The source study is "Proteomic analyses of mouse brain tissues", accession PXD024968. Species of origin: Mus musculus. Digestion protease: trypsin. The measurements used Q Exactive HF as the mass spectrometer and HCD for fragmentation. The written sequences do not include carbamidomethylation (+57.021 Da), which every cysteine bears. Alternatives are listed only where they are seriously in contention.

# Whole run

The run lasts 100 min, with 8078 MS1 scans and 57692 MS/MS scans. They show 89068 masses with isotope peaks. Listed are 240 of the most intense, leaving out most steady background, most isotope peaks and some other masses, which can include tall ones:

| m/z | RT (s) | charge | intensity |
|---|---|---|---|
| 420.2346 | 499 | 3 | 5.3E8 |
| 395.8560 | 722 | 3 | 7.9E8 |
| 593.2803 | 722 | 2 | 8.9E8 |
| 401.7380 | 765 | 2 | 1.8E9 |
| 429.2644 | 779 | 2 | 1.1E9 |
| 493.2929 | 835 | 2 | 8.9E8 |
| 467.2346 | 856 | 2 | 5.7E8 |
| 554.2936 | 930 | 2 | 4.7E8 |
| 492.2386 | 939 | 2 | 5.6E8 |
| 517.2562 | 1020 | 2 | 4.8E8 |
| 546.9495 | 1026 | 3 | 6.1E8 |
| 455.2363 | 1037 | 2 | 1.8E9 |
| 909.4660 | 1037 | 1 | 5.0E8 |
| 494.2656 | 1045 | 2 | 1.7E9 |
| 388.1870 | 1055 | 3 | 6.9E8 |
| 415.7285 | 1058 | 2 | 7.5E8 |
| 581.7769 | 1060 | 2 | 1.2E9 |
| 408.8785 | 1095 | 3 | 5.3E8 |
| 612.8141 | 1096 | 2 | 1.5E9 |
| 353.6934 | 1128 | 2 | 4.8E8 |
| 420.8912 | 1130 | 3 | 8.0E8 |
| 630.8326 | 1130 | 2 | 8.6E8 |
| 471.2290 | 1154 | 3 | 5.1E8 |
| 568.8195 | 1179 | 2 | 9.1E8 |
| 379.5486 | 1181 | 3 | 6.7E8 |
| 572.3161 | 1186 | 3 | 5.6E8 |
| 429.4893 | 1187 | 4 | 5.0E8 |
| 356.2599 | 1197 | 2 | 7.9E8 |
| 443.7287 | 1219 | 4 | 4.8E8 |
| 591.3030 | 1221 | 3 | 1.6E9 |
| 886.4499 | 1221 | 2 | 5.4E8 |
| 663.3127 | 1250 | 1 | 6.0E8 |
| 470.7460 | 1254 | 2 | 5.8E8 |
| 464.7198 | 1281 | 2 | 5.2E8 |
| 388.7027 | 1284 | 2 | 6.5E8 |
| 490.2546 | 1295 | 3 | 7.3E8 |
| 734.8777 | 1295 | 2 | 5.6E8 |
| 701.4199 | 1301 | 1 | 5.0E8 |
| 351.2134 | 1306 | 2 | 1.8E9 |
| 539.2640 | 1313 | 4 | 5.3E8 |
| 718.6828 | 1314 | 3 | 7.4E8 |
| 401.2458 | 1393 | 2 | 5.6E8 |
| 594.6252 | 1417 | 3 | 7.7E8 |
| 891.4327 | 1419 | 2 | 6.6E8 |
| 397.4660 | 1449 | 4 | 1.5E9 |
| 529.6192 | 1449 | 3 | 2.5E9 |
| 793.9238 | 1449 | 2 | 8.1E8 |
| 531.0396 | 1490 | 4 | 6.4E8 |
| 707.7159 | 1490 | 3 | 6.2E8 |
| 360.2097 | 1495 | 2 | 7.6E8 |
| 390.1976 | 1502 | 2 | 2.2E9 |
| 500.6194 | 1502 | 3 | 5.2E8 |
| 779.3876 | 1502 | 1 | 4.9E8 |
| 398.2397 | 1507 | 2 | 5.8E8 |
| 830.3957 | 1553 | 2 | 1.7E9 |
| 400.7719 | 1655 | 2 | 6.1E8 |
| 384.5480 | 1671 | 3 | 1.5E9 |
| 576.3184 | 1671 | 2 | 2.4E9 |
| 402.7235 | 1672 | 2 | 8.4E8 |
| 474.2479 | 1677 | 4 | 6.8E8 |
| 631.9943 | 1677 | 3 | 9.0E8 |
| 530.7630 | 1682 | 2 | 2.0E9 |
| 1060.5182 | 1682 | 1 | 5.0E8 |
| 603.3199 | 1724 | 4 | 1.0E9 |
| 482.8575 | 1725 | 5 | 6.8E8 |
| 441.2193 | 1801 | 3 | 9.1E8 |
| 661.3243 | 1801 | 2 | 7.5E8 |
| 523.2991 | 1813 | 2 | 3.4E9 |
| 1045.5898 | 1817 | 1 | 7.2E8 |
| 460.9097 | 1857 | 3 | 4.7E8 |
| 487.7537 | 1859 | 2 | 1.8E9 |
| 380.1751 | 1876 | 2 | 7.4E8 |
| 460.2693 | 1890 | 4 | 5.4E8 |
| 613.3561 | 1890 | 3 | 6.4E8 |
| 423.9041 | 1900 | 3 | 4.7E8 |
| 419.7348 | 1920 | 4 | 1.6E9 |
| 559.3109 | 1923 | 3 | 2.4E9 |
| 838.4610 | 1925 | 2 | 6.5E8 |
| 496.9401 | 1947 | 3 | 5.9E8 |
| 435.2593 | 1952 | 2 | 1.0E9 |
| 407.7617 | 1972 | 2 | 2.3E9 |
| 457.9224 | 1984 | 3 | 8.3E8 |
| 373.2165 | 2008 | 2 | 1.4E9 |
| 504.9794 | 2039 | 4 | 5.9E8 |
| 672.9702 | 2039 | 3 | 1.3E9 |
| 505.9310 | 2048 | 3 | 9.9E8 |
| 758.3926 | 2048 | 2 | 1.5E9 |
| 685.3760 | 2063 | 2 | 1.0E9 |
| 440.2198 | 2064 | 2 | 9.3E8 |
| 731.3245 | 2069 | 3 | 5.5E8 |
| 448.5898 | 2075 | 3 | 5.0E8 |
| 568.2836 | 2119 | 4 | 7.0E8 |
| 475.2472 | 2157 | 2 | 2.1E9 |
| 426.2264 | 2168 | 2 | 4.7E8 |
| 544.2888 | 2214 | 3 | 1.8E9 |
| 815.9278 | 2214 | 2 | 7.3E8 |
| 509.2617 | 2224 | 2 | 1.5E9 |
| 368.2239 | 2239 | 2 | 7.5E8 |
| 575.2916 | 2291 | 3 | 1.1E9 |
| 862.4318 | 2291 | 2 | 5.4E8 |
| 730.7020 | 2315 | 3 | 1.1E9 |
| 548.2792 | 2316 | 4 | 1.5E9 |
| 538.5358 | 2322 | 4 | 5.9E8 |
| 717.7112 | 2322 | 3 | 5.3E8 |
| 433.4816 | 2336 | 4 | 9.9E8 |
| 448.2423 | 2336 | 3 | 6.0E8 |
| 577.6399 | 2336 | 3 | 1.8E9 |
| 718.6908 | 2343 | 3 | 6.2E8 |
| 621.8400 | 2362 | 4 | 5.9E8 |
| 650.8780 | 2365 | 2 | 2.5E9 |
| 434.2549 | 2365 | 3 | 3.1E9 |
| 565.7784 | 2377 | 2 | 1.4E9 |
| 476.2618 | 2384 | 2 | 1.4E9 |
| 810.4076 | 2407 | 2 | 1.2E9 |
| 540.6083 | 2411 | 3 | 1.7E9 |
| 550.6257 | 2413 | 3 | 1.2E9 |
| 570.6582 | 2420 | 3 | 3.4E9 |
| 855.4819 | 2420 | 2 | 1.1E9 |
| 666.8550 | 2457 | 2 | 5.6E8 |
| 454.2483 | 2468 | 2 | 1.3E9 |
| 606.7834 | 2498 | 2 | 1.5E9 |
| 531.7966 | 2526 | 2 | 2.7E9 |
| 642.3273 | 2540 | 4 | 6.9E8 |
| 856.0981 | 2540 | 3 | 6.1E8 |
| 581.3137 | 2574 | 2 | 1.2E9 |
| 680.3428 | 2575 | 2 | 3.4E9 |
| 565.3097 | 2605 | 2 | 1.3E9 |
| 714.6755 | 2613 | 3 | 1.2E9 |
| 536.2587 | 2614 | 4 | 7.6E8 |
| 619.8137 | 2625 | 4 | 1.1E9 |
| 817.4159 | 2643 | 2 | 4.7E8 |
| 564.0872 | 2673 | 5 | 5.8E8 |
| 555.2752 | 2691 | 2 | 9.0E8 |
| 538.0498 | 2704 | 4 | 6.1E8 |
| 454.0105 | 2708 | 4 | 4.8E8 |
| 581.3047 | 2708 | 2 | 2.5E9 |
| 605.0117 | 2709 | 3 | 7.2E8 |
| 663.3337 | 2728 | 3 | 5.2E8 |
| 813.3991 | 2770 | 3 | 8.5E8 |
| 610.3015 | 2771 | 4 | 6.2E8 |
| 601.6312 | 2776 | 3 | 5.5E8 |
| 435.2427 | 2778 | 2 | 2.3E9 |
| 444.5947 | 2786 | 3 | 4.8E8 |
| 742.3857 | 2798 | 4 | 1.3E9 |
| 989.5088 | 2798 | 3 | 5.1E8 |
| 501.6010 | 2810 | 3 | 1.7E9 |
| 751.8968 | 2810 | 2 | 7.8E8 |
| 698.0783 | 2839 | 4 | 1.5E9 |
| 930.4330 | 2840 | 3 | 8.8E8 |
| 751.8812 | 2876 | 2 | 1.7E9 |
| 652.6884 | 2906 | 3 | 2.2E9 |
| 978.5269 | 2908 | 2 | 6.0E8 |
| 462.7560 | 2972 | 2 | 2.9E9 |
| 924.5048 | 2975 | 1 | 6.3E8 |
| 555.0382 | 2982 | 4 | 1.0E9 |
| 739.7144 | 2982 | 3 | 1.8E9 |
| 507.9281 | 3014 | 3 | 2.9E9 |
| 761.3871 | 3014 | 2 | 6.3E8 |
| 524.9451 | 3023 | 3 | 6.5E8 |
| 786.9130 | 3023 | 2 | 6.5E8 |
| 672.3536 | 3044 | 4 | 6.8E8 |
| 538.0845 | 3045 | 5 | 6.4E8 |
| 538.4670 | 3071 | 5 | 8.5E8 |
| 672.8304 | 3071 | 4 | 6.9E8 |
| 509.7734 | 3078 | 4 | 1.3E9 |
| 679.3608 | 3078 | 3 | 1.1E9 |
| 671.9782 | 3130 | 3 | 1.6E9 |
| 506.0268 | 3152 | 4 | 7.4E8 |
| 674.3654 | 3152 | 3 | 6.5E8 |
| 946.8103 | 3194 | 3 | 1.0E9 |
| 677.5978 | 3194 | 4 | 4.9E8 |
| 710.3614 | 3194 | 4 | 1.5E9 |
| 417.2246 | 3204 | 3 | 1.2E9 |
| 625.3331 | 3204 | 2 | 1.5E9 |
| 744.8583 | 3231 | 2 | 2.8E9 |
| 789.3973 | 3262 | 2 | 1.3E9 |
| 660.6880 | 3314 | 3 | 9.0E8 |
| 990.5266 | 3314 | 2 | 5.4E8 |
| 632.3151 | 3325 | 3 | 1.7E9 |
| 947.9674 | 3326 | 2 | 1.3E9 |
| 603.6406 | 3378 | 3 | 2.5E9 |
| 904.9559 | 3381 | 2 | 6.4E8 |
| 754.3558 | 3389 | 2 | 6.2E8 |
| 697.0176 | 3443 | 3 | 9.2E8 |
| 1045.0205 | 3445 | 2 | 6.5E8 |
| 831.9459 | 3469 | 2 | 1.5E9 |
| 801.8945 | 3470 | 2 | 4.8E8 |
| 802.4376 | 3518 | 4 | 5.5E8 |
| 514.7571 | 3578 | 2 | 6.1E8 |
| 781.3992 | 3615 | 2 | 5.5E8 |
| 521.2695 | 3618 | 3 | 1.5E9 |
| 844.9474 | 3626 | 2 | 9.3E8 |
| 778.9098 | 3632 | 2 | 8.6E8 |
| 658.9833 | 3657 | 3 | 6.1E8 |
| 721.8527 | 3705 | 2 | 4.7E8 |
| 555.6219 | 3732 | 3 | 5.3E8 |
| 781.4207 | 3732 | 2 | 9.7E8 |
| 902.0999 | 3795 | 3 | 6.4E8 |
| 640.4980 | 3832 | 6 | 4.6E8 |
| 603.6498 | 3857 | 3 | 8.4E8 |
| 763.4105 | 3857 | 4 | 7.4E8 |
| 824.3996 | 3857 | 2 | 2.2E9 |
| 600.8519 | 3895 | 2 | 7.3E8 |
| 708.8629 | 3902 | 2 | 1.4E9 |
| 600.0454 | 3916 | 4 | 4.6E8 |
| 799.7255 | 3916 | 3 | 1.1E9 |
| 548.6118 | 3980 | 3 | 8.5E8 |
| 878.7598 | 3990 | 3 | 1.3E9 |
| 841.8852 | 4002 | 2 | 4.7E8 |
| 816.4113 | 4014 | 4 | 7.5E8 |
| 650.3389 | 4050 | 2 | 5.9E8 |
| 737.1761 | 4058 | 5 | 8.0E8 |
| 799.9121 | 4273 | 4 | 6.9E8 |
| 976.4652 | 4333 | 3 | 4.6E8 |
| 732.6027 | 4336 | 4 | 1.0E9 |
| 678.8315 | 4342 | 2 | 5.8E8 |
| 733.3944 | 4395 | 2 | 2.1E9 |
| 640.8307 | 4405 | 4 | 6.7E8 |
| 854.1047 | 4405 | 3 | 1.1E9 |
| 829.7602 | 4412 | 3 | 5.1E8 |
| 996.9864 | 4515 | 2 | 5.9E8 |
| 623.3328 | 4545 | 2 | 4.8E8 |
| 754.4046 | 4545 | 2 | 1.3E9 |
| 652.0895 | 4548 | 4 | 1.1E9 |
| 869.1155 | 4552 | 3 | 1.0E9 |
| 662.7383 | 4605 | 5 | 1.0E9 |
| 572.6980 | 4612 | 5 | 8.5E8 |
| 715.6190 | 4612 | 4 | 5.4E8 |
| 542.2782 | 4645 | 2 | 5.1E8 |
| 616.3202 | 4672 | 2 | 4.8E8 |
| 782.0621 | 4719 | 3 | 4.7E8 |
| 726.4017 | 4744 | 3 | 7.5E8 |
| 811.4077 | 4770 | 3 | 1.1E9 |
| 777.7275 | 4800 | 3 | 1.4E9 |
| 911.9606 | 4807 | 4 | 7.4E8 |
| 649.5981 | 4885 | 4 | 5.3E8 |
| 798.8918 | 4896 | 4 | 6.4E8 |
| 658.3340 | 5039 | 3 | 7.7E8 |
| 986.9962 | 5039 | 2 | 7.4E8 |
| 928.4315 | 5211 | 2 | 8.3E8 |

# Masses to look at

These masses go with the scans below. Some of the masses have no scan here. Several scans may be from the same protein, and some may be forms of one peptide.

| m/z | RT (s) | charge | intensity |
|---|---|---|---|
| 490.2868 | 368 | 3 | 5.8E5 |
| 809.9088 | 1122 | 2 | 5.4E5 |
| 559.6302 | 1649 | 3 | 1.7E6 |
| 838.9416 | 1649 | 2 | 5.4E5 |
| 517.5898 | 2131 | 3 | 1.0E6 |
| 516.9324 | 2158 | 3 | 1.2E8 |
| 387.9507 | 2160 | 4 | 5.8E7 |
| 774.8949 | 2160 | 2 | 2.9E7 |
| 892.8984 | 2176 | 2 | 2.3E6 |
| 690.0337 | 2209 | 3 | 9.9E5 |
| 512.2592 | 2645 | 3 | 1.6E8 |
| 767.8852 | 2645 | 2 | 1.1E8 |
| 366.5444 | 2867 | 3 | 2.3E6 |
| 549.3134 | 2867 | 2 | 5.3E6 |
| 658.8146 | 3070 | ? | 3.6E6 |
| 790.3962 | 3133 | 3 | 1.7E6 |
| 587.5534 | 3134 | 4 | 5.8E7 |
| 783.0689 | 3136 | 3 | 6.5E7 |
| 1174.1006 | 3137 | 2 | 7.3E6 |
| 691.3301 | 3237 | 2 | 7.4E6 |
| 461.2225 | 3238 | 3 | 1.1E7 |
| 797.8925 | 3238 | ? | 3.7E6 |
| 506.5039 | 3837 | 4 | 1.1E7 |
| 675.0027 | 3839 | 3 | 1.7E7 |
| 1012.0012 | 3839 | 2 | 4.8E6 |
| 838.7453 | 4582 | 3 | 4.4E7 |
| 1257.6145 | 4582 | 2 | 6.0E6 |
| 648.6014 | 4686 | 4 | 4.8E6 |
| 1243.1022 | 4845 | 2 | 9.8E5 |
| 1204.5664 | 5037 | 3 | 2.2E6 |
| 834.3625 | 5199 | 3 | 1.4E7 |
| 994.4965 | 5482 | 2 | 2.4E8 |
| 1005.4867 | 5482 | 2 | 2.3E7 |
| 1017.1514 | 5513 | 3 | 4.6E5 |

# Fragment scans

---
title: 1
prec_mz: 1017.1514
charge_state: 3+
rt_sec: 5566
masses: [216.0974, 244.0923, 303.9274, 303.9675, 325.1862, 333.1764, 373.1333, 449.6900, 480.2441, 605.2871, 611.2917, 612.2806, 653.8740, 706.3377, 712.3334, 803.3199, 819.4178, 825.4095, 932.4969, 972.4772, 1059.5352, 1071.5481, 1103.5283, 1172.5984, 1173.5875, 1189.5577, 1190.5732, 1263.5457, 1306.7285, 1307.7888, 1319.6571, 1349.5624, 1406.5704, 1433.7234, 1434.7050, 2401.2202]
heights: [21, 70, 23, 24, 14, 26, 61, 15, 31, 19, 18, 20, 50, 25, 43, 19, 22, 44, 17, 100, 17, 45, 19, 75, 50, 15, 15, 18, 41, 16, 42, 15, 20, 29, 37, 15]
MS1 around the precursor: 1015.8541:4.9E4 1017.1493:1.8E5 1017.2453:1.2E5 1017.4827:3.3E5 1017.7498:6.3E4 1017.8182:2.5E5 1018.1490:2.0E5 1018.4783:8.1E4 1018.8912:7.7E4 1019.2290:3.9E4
Best match: NEELDAMMKEASGPINFTVFLTMFGEK [99%]
Protein: Myosin regulatory light chain 11 (Myl11, P97457)
Labelled peaks: 972.4772 = y8 | 1172.5984 = y10 | 244.0923 = b2 | 373.1333 = b3 | 1071.5481 = y9 | 825.4095 = y7 | 712.3334 = y6 | 1319.6571 = y11 | 480.2441 = y4 | 1433.7234 = y12 | 333.1764 = y3 | 216.0974 = a2 | 1406.5704 = b13 | 803.3199 = b7 | 611.2917 = y5 | 1349.5624 = b12 | 1189.5577 = y21^2 | 325.1862 = int. PIN

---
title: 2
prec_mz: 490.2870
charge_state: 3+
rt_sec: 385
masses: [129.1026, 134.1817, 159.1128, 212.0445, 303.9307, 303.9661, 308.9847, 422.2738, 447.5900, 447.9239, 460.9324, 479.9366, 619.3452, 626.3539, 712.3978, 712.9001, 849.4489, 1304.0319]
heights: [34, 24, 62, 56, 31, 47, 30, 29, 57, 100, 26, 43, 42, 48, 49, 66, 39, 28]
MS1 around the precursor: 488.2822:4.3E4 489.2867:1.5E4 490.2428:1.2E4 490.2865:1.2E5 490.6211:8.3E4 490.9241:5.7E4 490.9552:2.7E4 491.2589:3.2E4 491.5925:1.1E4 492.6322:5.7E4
Best match: none found

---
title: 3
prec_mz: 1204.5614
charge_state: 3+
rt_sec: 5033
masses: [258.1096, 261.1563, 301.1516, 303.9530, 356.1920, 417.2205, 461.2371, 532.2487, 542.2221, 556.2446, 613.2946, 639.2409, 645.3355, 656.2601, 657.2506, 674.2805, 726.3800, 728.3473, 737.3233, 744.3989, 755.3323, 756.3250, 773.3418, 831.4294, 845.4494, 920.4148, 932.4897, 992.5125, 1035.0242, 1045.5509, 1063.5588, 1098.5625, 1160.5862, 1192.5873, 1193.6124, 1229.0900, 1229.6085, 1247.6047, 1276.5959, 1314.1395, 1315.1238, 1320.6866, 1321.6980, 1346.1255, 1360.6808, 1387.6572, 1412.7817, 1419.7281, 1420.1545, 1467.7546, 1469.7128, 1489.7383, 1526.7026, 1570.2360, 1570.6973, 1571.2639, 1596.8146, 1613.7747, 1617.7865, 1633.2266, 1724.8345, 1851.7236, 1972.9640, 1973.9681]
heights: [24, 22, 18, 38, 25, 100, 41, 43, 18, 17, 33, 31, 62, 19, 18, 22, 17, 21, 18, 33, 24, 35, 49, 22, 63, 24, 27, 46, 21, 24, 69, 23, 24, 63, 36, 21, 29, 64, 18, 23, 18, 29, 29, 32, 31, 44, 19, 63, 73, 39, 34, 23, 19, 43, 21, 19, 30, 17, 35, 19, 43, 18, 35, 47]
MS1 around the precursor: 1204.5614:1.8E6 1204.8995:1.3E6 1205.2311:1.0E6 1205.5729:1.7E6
Best match: AGAEGSSNVFSM(+15.99)FDQ(+0.98)TQIQEFKEAFTVIDQNR [45%]; alternatively AGAEGSSNVFSM(+15.99)FDQTQ(+0.98)IQEFKEAFTVIDQNR [40%]; alternatively AGAEGSSNVFSM(+15.99)FDQTQIQ(+0.98)EFKEAFTVIDQNR [10%]
These differ only in where the modification sits.
Protein: Myosin regulatory light chain 11 (Myl11, P97457)
Labelled peaks, taking the likeliest candidate: 417.2205 = y3 | 1420.1545 = y23^2 | 1063.5588 = y9 | 845.4494 = y7 | 1192.5873 = y10 | 645.3355 = y5 | 773.3418 = b9 | 992.5125 = y8 | 1570.2360 = y26^2 | 1724.8345 = y14 | 532.2487 = y4 | 1467.7546 = y12 | 756.3250 = b9-NH3 | 1469.7128 = y24^2 | 744.3989 = y6 | 1596.8146 = y13 | 1229.6085 = y20^2 | 1321.6980 = y11 isotope | 1320.6866 = y11 | 258.1096 = y4-NH3^2 | 755.3323 = b9-H2O | 1045.5509 = y9-H2O | 920.4148 = b10 | 1098.5625 = y18^2 | 674.2805 = b8 | 1633.2266 = y28-H2O^2 | 1526.7026 = y25^2 | 656.2601 = b8-H2O | 657.2506 = b8-NH3 | 301.1516 = int. SNV | 542.2221 = b7-H2O | 1613.7747 = y27^2 | 726.3800 = y6-H2O

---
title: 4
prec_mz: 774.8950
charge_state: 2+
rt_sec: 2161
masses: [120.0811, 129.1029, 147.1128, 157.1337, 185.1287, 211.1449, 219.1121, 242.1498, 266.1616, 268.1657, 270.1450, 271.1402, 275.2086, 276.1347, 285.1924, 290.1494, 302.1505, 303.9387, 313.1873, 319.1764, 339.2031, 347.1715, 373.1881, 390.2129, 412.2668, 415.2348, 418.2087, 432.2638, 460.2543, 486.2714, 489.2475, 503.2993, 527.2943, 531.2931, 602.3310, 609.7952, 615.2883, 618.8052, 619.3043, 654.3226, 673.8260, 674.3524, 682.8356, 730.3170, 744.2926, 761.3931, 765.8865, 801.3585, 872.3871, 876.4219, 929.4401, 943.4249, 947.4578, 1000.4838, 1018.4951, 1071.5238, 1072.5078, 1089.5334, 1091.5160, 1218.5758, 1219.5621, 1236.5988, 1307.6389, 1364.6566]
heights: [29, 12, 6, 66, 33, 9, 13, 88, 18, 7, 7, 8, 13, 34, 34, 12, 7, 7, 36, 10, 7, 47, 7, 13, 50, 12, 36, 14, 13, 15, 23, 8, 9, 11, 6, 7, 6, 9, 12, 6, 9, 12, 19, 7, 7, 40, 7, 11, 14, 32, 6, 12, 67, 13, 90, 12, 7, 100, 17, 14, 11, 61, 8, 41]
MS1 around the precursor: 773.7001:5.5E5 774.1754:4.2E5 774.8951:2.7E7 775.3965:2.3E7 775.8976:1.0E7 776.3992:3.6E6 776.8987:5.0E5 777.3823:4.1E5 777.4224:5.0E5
Best match: AIGAFAAADSFDHKK [99%]
Protein: Parvalbumin alpha (Pvalb, P32848)
Labelled peaks: 1089.5334 = y10 | 1018.4951 = y9 | 242.1498 = b3 | 947.4578 = y8 | 157.1337 = a2 | 1236.5988 = y11 | 412.2668 = y3 | 347.1715 = int. GAFA | 1364.6566 = y13 | 761.3931 = y6 | 313.1873 = b4 | 285.1924 = a4 | 276.1347 = int. GAF | 185.1287 = b2 | 876.4219 = y7 | 120.0811 = F immonium | 682.8356 = y13^2 | 266.1616 = int. HK | 432.2638 = a5 | 275.2086 = y2 | 219.1121 = int. AF | 460.2543 = b5 | 1000.4838 = y9-H2O | 1071.5238 = y10-H2O | 129.1029 = y1-H2O | 619.3043 = y11^2 isotope | 290.1494 = int. AFA | 531.2931 = b6 | 527.2943 = y4 | 618.8052 = y11^2 | 673.8260 = y13-H2O^2 | 1307.6389 = y12 | 503.2993 = a6 | 765.8865 = prec-H2O^2 | 1072.5078 = y10-NH3 | 609.7952 = y11-H2O^2 | 602.3310 = b7 | 929.4401 = y8-H2O | 654.3226 = y12^2 | 147.1128 = y1

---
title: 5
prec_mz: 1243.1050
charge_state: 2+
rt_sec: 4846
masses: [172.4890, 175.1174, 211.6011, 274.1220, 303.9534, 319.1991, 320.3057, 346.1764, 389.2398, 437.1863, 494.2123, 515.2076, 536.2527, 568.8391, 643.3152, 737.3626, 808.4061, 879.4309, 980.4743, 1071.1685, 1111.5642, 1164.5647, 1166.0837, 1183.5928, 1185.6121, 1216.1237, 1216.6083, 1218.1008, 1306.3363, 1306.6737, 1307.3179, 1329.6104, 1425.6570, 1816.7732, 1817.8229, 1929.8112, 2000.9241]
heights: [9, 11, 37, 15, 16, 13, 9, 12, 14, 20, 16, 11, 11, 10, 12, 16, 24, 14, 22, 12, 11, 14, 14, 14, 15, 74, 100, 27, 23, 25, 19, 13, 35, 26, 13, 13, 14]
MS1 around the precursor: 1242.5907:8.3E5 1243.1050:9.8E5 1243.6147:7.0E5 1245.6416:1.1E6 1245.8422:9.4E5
Best match: unassigned

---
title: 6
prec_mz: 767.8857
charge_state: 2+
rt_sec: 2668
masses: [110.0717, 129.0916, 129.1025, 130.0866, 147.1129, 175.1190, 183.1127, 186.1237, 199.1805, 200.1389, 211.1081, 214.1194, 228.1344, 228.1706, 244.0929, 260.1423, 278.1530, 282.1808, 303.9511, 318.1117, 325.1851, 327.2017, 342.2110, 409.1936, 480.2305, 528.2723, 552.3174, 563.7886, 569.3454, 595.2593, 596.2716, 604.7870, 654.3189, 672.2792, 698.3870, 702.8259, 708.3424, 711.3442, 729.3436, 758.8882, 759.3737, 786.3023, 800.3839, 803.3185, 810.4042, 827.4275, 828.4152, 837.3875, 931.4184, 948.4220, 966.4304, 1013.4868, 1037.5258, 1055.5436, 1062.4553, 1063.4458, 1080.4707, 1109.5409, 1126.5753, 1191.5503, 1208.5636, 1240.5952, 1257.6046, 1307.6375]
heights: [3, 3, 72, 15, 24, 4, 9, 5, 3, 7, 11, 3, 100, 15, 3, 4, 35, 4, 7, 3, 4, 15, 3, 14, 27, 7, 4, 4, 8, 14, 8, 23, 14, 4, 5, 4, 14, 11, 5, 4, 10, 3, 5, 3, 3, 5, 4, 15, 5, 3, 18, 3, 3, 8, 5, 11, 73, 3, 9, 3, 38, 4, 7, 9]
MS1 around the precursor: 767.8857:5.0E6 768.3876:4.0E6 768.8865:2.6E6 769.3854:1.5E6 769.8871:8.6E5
Best match: LNVKNEELDAMMK [99%]
Protein: Myosin regulatory light chain 11 (Myl11, P97457)
Labelled peaks: 228.1344 = b2 | 1080.4707 = y9 | 129.1025 = y1-H2O | 1208.5636 = y10 | 278.1530 = y2 | 480.2305 = y4 | 147.1129 = y1 | 604.7870 = y10^2 | 966.4304 = y8 | 837.3875 = y7 | 228.1706 = int. VK | 327.2017 = b3 | 130.0866 = y1-NH3 | 654.3189 = y11^2 | 595.2593 = y5 | 409.1936 = y3 | 708.3424 = y6 | 211.1081 = b2-NH3 | 1063.4458 = y9-NH3 | 711.3442 = y12^2 | 759.3737 = prec-NH3^2 | 1307.6375 = y11 | 1126.5753 = b10 | 596.2716 = y10-NH3^2 | 569.3454 = b5 | 1055.5436 = b9 | 200.1389 = a2 | 1257.6046 = b11 | 528.2723 = b9^2 | 186.1237 = int. NV-CO | 1062.4553 = y9-H2O | 827.4275 = b7 | 698.3870 = b6 | 758.8882 = prec-H2O^2 | 552.3174 = b5-NH3 | 260.1423 = y2-H2O | 563.7886 = b10^2 | 702.8259 = y12-NH3^2 | 1240.5952 = b11-NH3 | 214.1194 = int. NV | 244.0929 = int. NE | 810.4042 = b7-NH3 | 1109.5409 = b10-NH3 | 948.4220 = y8-H2O | 342.2110 = int. NVK | 1191.5503 = y10-NH3 | 1037.5258 = b9-H2O | 318.1117 = int. DAM

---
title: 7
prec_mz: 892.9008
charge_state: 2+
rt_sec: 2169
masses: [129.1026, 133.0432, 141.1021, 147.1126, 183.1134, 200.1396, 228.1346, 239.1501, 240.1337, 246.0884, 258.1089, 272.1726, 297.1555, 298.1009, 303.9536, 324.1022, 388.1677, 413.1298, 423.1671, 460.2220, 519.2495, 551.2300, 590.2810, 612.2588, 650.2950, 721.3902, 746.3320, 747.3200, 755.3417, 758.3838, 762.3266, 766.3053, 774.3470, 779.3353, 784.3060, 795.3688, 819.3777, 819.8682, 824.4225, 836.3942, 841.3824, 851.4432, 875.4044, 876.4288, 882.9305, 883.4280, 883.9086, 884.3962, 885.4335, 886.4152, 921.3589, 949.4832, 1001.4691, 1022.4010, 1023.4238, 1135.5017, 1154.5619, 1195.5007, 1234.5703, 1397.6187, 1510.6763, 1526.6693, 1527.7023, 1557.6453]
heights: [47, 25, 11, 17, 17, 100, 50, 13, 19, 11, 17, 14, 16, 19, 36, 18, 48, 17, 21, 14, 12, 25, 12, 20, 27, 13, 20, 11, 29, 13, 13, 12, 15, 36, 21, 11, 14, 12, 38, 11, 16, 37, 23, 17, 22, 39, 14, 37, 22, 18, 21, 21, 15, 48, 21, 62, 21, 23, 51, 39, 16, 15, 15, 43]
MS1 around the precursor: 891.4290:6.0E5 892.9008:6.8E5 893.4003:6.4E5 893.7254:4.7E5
Best match: unidentified

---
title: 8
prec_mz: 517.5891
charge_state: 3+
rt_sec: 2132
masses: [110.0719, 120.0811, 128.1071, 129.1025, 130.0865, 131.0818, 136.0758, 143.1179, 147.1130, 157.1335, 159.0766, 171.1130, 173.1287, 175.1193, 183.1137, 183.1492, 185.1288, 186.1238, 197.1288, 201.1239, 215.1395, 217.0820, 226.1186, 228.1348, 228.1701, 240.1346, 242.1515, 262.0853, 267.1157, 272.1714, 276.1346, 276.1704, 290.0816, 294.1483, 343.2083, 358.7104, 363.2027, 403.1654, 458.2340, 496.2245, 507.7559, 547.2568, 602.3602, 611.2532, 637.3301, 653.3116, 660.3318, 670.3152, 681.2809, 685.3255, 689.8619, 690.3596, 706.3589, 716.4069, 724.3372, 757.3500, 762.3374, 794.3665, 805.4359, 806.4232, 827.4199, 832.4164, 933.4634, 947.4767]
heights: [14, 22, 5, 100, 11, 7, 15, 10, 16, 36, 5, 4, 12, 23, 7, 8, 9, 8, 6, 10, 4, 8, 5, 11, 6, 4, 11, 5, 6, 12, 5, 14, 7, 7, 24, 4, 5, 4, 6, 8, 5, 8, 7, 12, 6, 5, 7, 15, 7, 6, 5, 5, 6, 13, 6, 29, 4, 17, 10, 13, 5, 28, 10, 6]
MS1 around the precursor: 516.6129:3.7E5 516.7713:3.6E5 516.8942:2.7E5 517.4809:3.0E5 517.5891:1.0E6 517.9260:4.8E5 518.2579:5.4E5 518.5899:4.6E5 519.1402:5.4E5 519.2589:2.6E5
Compared with scan 6, the neutral mass is about 15.99 Da heavier. Shared peaks include scan 6's b2, b7 and y1. Shifted by that mass: scan 6's y2 to 294.1483, y4 to 496.2245, y5 to 611.2532, y6 to 724.3372.
Best match: LNVKNEELDAMM(+15.99)K [85%]
Protein: Myosin regulatory light chain 11 (Myl11, P97457)
Labelled peaks: 129.1025 = y1-H2O | 147.1130 = y1 | 276.1704 = b5-H2O^2 | 611.2532 = y5 | 228.1348 = b2 | 130.0865 = y1-NH3 | 547.2568 = y5-CH4SO | 496.2245 = y4 | 294.1483 = y2 | 724.3372 = y6 | 653.3116 = y11-H2O^2 | 827.4199 = b7

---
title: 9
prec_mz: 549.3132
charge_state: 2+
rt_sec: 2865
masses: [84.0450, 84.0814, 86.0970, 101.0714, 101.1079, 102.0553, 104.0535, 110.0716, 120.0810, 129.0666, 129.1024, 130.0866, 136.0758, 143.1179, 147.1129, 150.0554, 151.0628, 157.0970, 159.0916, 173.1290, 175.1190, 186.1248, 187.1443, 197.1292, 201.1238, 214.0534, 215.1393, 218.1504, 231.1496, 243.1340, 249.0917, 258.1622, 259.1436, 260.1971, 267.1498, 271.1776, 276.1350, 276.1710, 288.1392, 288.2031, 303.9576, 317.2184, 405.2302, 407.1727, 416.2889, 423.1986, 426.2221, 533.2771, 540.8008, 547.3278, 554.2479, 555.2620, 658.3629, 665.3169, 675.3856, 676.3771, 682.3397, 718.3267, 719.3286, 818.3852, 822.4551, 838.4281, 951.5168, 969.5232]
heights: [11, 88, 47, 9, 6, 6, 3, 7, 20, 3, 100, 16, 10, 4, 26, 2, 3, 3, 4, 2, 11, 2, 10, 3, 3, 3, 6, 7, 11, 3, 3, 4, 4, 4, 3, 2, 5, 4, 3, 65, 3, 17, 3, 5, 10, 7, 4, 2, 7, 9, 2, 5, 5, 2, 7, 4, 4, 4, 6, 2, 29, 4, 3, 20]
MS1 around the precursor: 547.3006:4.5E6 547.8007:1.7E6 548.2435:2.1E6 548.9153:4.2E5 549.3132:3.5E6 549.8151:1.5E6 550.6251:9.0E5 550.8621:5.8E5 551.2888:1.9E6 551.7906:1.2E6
Best match: KFFQMVGLK [99%]
Protein: Parvalbumin alpha (Pvalb, P32848)
Labelled peaks: 129.1024 = y1-H2O | 84.0814 = K-NH3 immonium | 86.0970 = L/I immonium | 822.4551 = y7 | 147.1129 = y1 | 969.5232 = y8 | 120.0810 = F immonium | 317.2184 = y3 | 130.0866 = y1-NH3 | 84.0450 = Q-NH3 immonium | 416.2889 = y4 | 547.3278 = y5 | 101.0714 = Q immonium | 675.3856 = y6 | 540.8008 = prec-NH3^2 | 101.1079 = a1 | 407.1727 = int. FQM | 658.3629 = y6-NH3 | 276.1710 = b2 | 260.1971 = y2 | 838.4281 = b7 | 258.1622 = b2-H2O | 259.1436 = b2-NH3 | 682.3397 = b5 | 288.1392 = int. MVG | 267.1498 = b4-H2O^2 | 104.0535 = M immonium | 405.2302 = b3-H2O | 951.5168 = b8 | 665.3169 = b5-NH3 | 554.2479 = int. FFQM

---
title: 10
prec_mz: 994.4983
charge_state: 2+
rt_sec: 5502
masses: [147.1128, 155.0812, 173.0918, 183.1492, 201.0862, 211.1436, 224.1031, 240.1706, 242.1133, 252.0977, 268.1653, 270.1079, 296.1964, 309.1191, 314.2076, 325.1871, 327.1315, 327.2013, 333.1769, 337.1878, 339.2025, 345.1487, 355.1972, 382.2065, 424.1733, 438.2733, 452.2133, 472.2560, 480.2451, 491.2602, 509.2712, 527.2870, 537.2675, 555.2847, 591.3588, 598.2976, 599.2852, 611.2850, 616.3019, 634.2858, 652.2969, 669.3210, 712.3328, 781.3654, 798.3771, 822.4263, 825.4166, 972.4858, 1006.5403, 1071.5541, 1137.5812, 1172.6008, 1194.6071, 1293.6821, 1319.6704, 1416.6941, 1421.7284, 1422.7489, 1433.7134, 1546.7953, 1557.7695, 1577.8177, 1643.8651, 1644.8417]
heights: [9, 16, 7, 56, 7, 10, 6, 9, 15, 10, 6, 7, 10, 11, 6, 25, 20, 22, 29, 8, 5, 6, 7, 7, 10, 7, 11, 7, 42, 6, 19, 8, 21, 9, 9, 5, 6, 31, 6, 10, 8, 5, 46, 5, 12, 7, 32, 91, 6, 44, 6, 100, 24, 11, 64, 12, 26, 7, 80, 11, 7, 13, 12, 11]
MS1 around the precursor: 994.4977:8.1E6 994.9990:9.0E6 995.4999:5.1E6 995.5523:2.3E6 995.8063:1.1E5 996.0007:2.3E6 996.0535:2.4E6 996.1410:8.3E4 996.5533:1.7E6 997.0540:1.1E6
Relative to scan 1, the neutral mass is about 1061.45 Da lighter. The peaks in common include that scan's y5, y6, y7, y8, y9, y10, y11 and y12.
Best match: EASGPINFTVFLTMFGEK [99%]
Protein: Myosin regulatory light chain 11 (Myl11, P97457)
Labelled peaks: 1172.6008 = y10 | 972.4858 = y8 | 1433.7134 = y12 | 1319.6704 = y11 | 183.1492 = int. PI-CO | 712.3328 = y6 | 1071.5541 = y9 | 480.2451 = y4 | 825.4166 = y7 | 611.2850 = y5 | 333.1769 = y3 | 325.1871 = int. PIN | 537.2675 = b6-H2O | 327.1315 = b4-H2O | 155.0812 = int. GP | 242.1133 = int. SGP | 798.3771 = b8-H2O | 1416.6941 = y12-NH3 | 1546.7953 = y13 | 211.1436 = int. PI | 147.1128 = y1 | 652.2969 = b7-NH3 | 355.1972 = int. SGPI | 822.4263 = y14^2 | 472.2560 = int. PINF | 270.1079 = b3-H2O | 382.2065 = int. GPIN | 201.0862 = b2 | 173.0918 = a2 | 224.1031 = int. SGP-H2O | 268.1653 = int. GPI | 669.3210 = b7

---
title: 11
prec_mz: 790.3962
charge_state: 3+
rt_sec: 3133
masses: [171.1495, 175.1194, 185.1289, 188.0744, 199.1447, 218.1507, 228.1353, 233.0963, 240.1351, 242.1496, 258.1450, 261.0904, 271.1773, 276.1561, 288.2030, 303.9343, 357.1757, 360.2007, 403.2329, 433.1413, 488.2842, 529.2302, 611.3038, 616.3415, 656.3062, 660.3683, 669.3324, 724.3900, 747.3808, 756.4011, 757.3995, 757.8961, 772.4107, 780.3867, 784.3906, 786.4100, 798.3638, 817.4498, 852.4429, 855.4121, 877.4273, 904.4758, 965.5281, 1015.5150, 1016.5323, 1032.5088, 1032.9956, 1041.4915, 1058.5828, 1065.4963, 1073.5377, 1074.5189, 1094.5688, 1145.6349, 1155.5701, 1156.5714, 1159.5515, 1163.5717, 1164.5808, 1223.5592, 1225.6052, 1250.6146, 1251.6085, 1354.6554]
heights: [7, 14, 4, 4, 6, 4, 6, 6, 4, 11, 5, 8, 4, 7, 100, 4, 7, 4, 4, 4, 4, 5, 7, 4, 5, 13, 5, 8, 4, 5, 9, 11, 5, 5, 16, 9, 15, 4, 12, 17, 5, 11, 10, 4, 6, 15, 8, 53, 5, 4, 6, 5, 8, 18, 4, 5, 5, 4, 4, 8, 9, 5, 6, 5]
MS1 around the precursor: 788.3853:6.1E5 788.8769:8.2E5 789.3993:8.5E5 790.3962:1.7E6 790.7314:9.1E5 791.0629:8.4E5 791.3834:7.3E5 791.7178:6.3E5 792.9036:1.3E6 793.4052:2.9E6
Best match: EAFTVIDQNRDGIIDKEDLR with a sodium ion in place of a proton (+21.982 Da) (unlocalised) [40%]
Protein: Myosin regulatory light chain 11 (Myl11, P97457), if the peptide is right
Labelled peaks: 288.2030 = y2 | 1041.4915 = b18^2 | 855.4121 = b15^2 | 784.3906 = prec-H2O^3 | 798.3638 = b7 | 175.1194 = y1 | 660.3683 = y5 | 786.4100 = y13^2 | 1058.5828 = y9 | 258.1450 = int. KE | 656.3062 = b11^2 | 271.1773 = y2-NH3 | 403.2329 = y3 | 240.1351 = int. KE-H2O | 747.3808 = y19^3

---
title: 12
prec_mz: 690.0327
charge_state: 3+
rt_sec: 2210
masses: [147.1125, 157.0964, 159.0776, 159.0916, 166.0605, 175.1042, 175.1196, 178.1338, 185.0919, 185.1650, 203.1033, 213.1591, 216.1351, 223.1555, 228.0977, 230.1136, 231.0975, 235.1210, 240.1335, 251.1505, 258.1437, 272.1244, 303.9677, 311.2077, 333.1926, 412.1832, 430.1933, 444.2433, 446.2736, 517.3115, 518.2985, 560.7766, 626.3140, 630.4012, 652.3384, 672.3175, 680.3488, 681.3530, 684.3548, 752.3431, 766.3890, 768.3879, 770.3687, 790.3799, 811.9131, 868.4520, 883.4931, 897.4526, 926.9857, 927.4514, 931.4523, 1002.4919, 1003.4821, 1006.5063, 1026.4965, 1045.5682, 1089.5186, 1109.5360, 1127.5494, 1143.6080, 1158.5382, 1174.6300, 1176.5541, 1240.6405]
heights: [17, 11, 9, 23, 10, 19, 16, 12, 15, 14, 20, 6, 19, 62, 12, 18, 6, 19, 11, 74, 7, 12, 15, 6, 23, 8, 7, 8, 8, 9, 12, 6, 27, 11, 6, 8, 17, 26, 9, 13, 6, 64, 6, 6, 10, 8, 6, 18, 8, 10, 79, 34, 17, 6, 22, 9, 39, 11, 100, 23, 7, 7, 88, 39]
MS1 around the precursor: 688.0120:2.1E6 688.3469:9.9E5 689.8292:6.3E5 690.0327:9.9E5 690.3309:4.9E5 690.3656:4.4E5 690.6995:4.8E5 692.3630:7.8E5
Best match: SKLDHANKENSDVIALWK [99%]
Protein: CAP-Gly domain-containing linker protein 1 (Clip1, Q922J3)
Labelled peaks: 159.0916 = W immonium | 333.1926 = y2 | 216.1351 = b2 | 147.1125 = y1 | 630.4012 = y5 | 811.9131 = b15^2 | 517.3115 = y4 | 684.3548 = prec-NH3^3 | 1045.5682 = y9 | 868.4520 = b16^2 | 926.9857 = y16^2 | 446.2736 = y3 | 444.2433 = b4 | 1174.6300 = y10 | 1006.5063 = b9-NH3 | 766.3890 = b7 | 311.2077 = b3-H2O | 652.3384 = b6 | 560.7766 = b10-NH3^2
Likely co-fragmented peptide: TTSSAYSYTLER [z=2] - 175.1196 = y1 | 203.1033 = b2 | 681.3530 = y5 | 768.3879 = y6 | 931.4523 = y7 | 1002.4919 = y8 | 1089.5186 = y9 | 1176.5541 = y10

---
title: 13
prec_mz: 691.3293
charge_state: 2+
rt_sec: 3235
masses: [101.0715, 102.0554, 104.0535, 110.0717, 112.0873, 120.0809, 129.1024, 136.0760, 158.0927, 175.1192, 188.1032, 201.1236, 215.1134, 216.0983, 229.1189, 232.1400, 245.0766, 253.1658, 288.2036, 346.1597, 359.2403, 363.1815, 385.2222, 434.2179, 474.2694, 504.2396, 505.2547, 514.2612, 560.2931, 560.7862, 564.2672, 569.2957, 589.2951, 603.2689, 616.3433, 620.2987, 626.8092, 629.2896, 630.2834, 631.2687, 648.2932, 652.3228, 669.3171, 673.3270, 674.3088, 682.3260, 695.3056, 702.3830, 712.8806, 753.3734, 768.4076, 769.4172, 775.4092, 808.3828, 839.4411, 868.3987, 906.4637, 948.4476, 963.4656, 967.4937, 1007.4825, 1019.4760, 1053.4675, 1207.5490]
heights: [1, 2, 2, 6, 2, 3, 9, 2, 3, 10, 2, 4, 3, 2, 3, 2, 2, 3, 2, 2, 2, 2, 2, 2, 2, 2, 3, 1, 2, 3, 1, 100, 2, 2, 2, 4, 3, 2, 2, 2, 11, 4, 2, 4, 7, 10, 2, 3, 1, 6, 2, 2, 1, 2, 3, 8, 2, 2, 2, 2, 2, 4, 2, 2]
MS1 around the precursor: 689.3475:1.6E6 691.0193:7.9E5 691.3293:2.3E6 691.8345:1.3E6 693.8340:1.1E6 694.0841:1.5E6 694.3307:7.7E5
Best match: EDLRDTFAAMGR [99%]
Protein: Myosin regulatory light chain 11 (Myl11, P97457)
Labelled peaks: 569.2957 = y10^2 | 682.3260 = prec-H2O^2 | 175.1192 = y1 | 868.3987 = y8 | 753.3734 = y7 | 652.3228 = y6 | 201.1236 = int. DL-CO | 1019.4760 = b9 | 626.8092 = y11^2 | 505.2547 = y5 | 158.0927 = y1-NH3 | 120.0809 = F immonium | 215.1134 = y2-NH3 | 229.1189 = int. DL | 560.7862 = y10-NH3^2 | 104.0535 = M immonium | 629.2896 = b5 | 102.0554 = a1 | 434.2179 = y4 | 232.1400 = y2 | 948.4476 = b8 | 112.0873 = R-NH3 immonium | 1007.4825 = y9-NH3 | 245.0766 = b2 | 1207.5490 = b11 | 363.1815 = y3 | 560.2931 = y10-H2O^2 | 504.2396 = y9-NH3^2 | 385.2222 = int. DLR | 514.2612 = b4

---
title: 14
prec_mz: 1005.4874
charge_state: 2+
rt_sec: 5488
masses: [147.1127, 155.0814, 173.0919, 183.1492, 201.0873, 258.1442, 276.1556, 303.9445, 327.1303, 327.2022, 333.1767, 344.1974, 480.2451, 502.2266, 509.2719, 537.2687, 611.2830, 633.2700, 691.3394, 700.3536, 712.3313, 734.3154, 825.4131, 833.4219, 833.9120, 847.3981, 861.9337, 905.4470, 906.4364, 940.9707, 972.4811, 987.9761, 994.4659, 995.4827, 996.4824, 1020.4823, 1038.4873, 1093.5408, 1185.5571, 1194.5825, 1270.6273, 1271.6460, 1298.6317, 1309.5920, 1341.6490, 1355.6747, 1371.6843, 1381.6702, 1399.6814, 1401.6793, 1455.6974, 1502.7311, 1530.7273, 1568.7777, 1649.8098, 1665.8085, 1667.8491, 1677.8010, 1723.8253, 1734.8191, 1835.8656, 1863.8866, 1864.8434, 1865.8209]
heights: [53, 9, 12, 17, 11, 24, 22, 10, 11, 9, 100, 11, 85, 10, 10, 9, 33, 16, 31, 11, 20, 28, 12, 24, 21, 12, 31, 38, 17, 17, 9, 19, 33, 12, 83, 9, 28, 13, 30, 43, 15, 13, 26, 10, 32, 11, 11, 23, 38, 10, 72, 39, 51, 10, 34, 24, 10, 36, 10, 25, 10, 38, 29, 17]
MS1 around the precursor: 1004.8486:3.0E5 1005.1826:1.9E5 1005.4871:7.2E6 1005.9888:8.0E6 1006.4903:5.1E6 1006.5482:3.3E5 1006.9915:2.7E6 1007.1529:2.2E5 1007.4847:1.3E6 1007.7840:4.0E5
Best match: unidentified

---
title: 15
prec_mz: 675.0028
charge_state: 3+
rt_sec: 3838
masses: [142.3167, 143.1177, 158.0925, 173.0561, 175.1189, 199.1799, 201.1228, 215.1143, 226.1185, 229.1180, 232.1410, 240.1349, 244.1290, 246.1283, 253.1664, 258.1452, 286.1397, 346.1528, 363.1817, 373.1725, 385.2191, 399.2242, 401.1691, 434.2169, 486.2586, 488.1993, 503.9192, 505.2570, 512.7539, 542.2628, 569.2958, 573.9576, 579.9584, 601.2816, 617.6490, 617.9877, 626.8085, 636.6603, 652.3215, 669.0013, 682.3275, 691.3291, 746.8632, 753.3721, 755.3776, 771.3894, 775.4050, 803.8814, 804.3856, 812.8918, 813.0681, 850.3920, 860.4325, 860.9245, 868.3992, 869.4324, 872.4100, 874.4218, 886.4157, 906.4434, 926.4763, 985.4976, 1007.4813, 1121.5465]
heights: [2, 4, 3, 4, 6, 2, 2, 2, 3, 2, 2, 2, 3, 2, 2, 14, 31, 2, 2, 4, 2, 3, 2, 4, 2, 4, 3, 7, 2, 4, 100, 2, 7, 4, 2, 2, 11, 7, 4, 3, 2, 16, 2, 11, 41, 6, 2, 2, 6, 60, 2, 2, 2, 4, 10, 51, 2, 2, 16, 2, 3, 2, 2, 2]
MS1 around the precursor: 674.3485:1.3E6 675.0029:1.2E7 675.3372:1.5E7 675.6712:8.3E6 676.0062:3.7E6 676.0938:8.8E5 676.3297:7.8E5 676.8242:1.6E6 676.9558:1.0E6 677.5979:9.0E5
Against scan 13, this peptide measures about 641.34 Da heavier. Shared peaks include scan 13's y3, y4, y5, y6, y7, y8, y10^2 and y11^2. Moved by the same mass: that scan's b2 to 886.4157 (b8 here).
Best match: DGIIDKEDLRDTFAAMGR [99%]
Protein: Myosin regulatory light chain 11 (Myl11, P97457)
Labelled peaks: 569.2958 = y10^2 | 812.8918 = y14^2 | 869.4324 = y15^2 | 755.3776 = y13^2 | 286.1397 = b3 | 886.4157 = b8 | 691.3291 = y12^2 | 258.1452 = a3 | 753.3721 = y7 | 626.8085 = y11^2 | 868.3992 = y8 | 505.2570 = y5 | 636.6603 = y17^3 | 579.9584 = y15^3 | 771.3894 = b7 | 804.3856 = y14-NH3^2 | 175.1189 = y1 | 652.3215 = y6 | 860.9245 = y15-NH3^2 | 373.1725 = int. DKE | 173.0561 = b2 | 488.1993 = int. DKED | 434.2169 = y4 | 244.1290 = int. DK | 669.0013 = prec-H2O^3 | 158.0925 = y1-NH3 | 399.2242 = b4 | 617.9877 = y16^3 isotope | 1007.4813 = y9-NH3 | 803.8814 = y14-H2O^2 | 363.1817 = y3 | 850.3920 = y8-H2O | 385.2191 = int. DLR | 201.1228 = int. ID-CO | 346.1528 = y3-NH3 | 232.1410 = y2 | 229.1180 = int. ID | 512.7539 = y9^2 | 215.1143 = y2-NH3 | 617.6490 = y16^3 | 682.3275 = y12-H2O^2 | 860.4325 = y15-H2O^2 | 746.8632 = y13-NH3^2 | 486.2586 = int. IDKE

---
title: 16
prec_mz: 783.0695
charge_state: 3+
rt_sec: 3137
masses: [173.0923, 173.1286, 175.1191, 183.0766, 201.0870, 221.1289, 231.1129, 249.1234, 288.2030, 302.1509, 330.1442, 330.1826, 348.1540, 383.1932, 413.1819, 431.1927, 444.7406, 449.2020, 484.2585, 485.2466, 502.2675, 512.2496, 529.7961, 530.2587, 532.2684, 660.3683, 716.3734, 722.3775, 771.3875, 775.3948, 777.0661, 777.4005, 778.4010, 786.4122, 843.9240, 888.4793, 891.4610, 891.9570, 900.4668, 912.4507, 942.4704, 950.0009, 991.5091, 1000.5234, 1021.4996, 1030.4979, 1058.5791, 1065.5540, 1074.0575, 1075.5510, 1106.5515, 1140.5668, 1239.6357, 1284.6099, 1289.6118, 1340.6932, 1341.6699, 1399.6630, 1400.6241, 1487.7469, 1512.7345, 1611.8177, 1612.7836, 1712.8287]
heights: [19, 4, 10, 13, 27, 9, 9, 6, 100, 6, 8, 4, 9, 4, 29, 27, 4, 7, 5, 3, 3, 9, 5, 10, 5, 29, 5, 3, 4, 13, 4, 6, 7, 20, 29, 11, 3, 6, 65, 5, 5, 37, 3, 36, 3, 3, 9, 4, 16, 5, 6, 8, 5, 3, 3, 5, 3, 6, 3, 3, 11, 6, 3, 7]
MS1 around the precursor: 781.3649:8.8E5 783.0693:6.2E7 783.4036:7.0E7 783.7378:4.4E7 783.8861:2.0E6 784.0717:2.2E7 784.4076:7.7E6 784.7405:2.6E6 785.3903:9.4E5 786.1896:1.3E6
Best match: EAFTVIDQNRDGIIDKEDLR [99%]
Protein: Myosin regulatory light chain 11 (Myl11, P97457)
Labelled peaks: 288.2030 = y2 | 900.4668 = y15^2 | 950.0009 = y16^2 | 1000.5234 = y17^2 | 660.3683 = y5 | 843.9240 = y14^2 | 201.0870 = b2 | 431.1927 = b4-H2O | 786.4122 = y13^2 | 173.0923 = a2 | 1074.0575 = y18^2 | 775.3948 = y6 | 183.0766 = b2-H2O | 888.4793 = y7 | 530.2587 = b5-H2O | 175.1191 = y1 | 221.1289 = int. FT-CO | 1058.5791 = y9 | 231.1129 = int. FT-H2O | 348.1540 = b3 | 330.1442 = b3-H2O | 449.2020 = b4 | 777.4005 = prec-H2O^3 isotope | 891.9570 = y15-NH3^2 | 249.1234 = int. FT | 716.3734 = y18^3 | 532.2684 = y4 | 529.7961 = y9^2 | 777.0661 = prec-H2O^3 | 1065.5540 = y18-NH3^2 | 444.7406 = y7^2 | 1289.6118 = b11 | 891.4610 = y15-H2O^2 | 722.3775 = y12^2 | 1030.4979 = b18^2 | 1021.4996 = b18-H2O^2

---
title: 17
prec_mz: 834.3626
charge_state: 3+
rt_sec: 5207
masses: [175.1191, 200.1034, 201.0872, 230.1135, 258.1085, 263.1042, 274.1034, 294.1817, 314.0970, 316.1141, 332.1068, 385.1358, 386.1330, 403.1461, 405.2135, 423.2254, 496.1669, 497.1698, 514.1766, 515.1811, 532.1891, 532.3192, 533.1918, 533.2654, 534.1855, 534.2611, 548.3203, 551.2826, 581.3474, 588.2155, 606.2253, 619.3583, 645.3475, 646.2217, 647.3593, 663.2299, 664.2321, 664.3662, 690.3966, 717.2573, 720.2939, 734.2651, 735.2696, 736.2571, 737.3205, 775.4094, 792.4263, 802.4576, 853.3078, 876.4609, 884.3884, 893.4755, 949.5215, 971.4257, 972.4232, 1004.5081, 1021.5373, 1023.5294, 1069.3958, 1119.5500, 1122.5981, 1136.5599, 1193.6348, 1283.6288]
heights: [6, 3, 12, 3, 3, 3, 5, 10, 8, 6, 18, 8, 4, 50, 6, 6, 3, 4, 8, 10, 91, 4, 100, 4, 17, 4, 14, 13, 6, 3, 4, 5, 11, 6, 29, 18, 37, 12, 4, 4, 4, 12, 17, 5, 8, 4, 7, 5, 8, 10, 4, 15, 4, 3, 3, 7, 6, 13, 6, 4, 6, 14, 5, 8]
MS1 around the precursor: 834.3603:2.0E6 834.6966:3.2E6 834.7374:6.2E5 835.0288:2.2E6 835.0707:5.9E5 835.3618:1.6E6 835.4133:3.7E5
Best match: AGAEGS(+79.97)SNVFSMFDQTQIQEFK [45%]; alternatively AGAEGSS(+79.97)NVFSMFDQTQIQEFK [40%]; alternatively AGAEGSSNVFS(+79.97)MFDQTQIQEFK [5%]
These differ only in where the modification sits.
Protein: Myosin regulatory light chain 11 (Myl11, P97457)
Labelled peaks, taking the likeliest candidate: 893.4755 = y7 | 1136.5599 = y9 | 551.2826 = y4 | 664.3662 = y5 | 294.1817 = y2 | 1283.6288 = y10 | 853.3078 = b9 | 792.4263 = y6 | 1004.5081 = y8-NH3 | 1021.5373 = y8 | 405.2135 = y3-H2O | 423.2254 = y3 | 1069.3958 = b11-H2O | 534.2611 = y4-NH3 | 258.1085 = int. GAE | 200.1034 = b3

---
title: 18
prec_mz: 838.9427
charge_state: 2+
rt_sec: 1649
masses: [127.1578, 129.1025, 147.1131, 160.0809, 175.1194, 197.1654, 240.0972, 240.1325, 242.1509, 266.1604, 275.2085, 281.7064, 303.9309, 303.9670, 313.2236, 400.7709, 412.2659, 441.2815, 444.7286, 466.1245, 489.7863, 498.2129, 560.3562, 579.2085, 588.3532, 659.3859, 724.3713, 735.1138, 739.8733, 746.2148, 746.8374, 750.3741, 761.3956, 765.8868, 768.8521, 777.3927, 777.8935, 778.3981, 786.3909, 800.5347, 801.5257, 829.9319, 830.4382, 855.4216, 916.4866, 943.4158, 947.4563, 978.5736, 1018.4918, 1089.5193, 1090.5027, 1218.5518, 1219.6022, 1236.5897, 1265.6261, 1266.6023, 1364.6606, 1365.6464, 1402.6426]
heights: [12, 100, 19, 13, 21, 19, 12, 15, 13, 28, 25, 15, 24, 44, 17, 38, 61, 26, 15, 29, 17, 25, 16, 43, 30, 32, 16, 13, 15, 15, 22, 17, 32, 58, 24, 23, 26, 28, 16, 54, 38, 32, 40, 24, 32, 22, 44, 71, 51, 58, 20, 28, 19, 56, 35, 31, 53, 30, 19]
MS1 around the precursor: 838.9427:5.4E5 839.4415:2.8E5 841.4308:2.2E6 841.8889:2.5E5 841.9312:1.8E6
Relative to scan 4, the neutral mass is about 128.10 Da heavier. Shared peaks include scan 4's y2, y3, y6, y8, y9, y10, y11 and y13. Shifted by that mass: that scan's b2 to 313.2236 (b3 here), b4 to 441.2815 (b5 here), b5 to 588.3532 (b6 here), b6 to 659.3859 (b7 here).
Best match: KAIGAFAAADSFDHKK [99%]
Protein: Parvalbumin alpha (Pvalb, P32848)
Labelled peaks: 129.1025 = y1-H2O | 412.2659 = y3 | 765.8868 = b15^2 | 1089.5193 = y10 | 1236.5897 = y11 | 1364.6606 = y13 | 1018.4918 = y9 | 947.4563 = y8 | 830.4382 = prec-NH3^2 | 1265.6261 = b13 | 829.9319 = prec-H2O^2 | 761.3956 = y6 | 659.3859 = b7 | 916.4866 = b10 | 588.3532 = b6 | 441.2815 = b5 | 275.2085 = y2 | 147.1131 = y1 | 313.2236 = b3 | 560.3562 = a6 | 242.1509 = int. AIG

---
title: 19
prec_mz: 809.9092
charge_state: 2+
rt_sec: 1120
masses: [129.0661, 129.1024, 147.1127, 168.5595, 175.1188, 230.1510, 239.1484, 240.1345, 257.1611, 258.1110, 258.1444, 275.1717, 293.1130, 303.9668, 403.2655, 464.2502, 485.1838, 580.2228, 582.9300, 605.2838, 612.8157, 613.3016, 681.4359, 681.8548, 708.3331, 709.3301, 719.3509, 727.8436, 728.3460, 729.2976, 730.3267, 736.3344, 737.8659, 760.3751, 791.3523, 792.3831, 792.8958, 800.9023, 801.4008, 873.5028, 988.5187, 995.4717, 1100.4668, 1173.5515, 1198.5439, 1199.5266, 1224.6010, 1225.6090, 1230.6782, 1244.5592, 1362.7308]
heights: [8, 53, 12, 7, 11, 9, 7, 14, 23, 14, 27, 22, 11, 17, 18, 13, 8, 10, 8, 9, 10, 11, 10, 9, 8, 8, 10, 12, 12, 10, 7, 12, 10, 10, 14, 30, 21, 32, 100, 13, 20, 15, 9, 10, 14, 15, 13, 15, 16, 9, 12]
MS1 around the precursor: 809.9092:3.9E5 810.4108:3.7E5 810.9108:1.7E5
Best match: QEMNKDLEEVKQK [99%]
Protein: Apolipoprotein A-I (Apoa1, Q00623)
Labelled peaks: 801.4008 = prec-NH3^2 | 129.1024 = y1-H2O | 800.9023 = prec-H2O^2 | 258.1444 = y2-NH3 | 257.1611 = y2-H2O | 275.1717 = y2 | 988.5187 = y8 | 403.2655 = y3 | 1230.6782 = y10 | 1199.5266 = b10-NH3 | 258.1110 = b2 | 1198.5439 = b10-H2O | 873.5028 = y7 | 728.3460 = b12-NH3^2 | 727.8436 = b12-H2O^2 | 147.1127 = y1 | 1100.4668 = b9-NH3 | 485.1838 = b4-H2O

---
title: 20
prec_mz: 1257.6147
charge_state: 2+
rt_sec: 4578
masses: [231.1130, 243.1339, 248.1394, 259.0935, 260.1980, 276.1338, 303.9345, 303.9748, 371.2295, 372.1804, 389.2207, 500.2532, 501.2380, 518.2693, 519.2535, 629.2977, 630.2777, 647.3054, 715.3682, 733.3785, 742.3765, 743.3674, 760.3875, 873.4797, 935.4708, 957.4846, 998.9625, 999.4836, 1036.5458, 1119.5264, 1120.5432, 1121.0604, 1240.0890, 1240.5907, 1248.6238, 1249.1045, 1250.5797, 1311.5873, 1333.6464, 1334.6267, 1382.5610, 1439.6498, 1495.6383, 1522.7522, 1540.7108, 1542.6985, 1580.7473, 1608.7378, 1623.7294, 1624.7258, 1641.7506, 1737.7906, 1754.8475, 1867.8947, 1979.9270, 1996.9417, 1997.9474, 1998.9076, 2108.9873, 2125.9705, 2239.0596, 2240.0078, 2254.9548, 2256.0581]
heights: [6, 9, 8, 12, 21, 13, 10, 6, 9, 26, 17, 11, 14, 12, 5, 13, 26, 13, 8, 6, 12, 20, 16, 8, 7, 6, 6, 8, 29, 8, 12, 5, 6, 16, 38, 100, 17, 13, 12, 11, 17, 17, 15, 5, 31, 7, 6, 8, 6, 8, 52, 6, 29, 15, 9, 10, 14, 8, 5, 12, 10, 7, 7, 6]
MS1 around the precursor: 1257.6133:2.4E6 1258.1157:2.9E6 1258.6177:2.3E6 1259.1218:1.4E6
Best match: QFLEELLTTQCDRFSQEEIK [99%]
Protein: Myosin regulatory light chain 11 (Myl11, P97457)
Labelled peaks: 1249.1045 = prec-NH3^2 | 1641.7506 = y13 | 1248.6238 = prec-H2O^2 | 1540.7108 = y12 | 1036.5458 = y8 | 1754.8475 = y14 | 630.2777 = b5-NH3 | 260.1980 = y2 | 743.3674 = b6-NH3 | 389.2207 = b3 | 1439.6498 = y11 | 760.3875 = b6 | 1867.8947 = y15 | 501.2380 = b4-NH3 | 1997.9474 = b16 isotope | 1311.5873 = y10 | 276.1338 = b2 | 629.2977 = b5-H2O | 647.3054 = b5 | 259.0935 = int. EE | 2125.9705 = b17 | 518.2693 = b4 | 742.3765 = b6-H2O | 500.2532 = b4-H2O | 2239.0596 = y18 | 1996.9417 = b16 | 1979.9270 = b16-NH3 | 243.1339 = int. LE | 371.2295 = y3-H2O | 1624.7258 = y13-NH3 | 1119.5264 = b18-NH3^2 | 248.1394 = a2 | 715.3682 = y6-H2O | 873.4797 = b7 | 1737.7906 = y14-NH3 | 957.4846 = b8-NH3 | 1623.7294 = y13-H2O | 733.3785 = y6 | 998.9625 = b16^2 | 2108.9873 = b17-NH3

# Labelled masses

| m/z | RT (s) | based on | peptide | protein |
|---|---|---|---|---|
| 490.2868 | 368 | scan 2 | not assigned | - |
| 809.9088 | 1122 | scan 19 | QEMNKDLEEVKQK | Apoa1 |
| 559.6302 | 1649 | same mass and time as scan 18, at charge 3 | KAIGAFAAADSFDHKK | Pvalb |
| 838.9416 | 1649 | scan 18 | KAIGAFAAADSFDHKK | Pvalb |
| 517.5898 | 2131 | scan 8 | LNVKNEELDAMM(+15.99)K | Myl11 |
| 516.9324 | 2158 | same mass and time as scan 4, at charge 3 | AIGAFAAADSFDHKK | Pvalb |
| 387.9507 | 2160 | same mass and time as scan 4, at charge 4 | AIGAFAAADSFDHKK | Pvalb |
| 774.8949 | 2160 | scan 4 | AIGAFAAADSFDHKK | Pvalb |
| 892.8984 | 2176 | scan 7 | not assigned | - |
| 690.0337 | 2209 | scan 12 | SKLDHANKENSDVIALWK | Clip1 |
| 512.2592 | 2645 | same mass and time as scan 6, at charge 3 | LNVKNEELDAMMK | Myl11 |
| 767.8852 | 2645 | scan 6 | LNVKNEELDAMMK | Myl11 |
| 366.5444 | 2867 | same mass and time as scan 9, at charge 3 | KFFQMVGLK | Pvalb |
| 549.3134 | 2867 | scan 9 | KFFQMVGLK | Pvalb |
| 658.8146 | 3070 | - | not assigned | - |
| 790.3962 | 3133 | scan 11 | EAFTVIDQNRDGIIDKEDLR with a sodium ion in place of a proton (+21.982 Da) (unlocalised) (only a guess) | Myl11, if the peptide is right |
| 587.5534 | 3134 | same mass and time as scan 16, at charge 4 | EAFTVIDQNRDGIIDKEDLR | Myl11 |
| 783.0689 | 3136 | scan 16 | EAFTVIDQNRDGIIDKEDLR | Myl11 |
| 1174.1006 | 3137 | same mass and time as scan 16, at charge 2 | EAFTVIDQNRDGIIDKEDLR | Myl11 |
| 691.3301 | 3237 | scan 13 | EDLRDTFAAMGR | Myl11 |
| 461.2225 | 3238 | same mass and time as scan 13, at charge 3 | EDLRDTFAAMGR | Myl11 |
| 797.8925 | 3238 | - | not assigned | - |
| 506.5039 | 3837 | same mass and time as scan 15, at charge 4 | DGIIDKEDLRDTFAAMGR | Myl11 |
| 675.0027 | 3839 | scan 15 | DGIIDKEDLRDTFAAMGR | Myl11 |
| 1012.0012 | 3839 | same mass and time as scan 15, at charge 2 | DGIIDKEDLRDTFAAMGR | Myl11 |
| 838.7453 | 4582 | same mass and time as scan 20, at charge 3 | QFLEELLTTQCDRFSQEEIK | Myl11 |
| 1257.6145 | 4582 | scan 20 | QFLEELLTTQCDRFSQEEIK | Myl11 |
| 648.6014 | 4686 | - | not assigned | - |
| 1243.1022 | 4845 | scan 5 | not assigned | - |
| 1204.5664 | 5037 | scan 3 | AGAEGSSNVFSM(+15.99)FDQ(+0.98)TQIQEFKEAFTVIDQNR (site uncertain) | Myl11 |
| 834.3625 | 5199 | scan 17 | AGAEGS(+79.97)SNVFSMFDQTQIQEFK (site uncertain) | Myl11 |
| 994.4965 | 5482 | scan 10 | EASGPINFTVFLTMFGEK | Myl11 |
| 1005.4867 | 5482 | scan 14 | not assigned | - |
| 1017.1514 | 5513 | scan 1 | NEELDAMMKEASGPINFTVFLTMFGEK | Myl11 |

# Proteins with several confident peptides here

- Scans 1, 3, 6, 8, 10, 13, 15, 16, 17 and 20: 9 peptides of Myosin regulatory light chain 11 (Myl11, P97457). These scans cover residues 10-90 and 118-137 of its 169 residues. Scan 11 may belong here too.
- Scans 4, 9 and 18: 3 peptides of Parvalbumin alpha (Pvalb, P32848). These scans cover residues 14-37 of its 110 residues.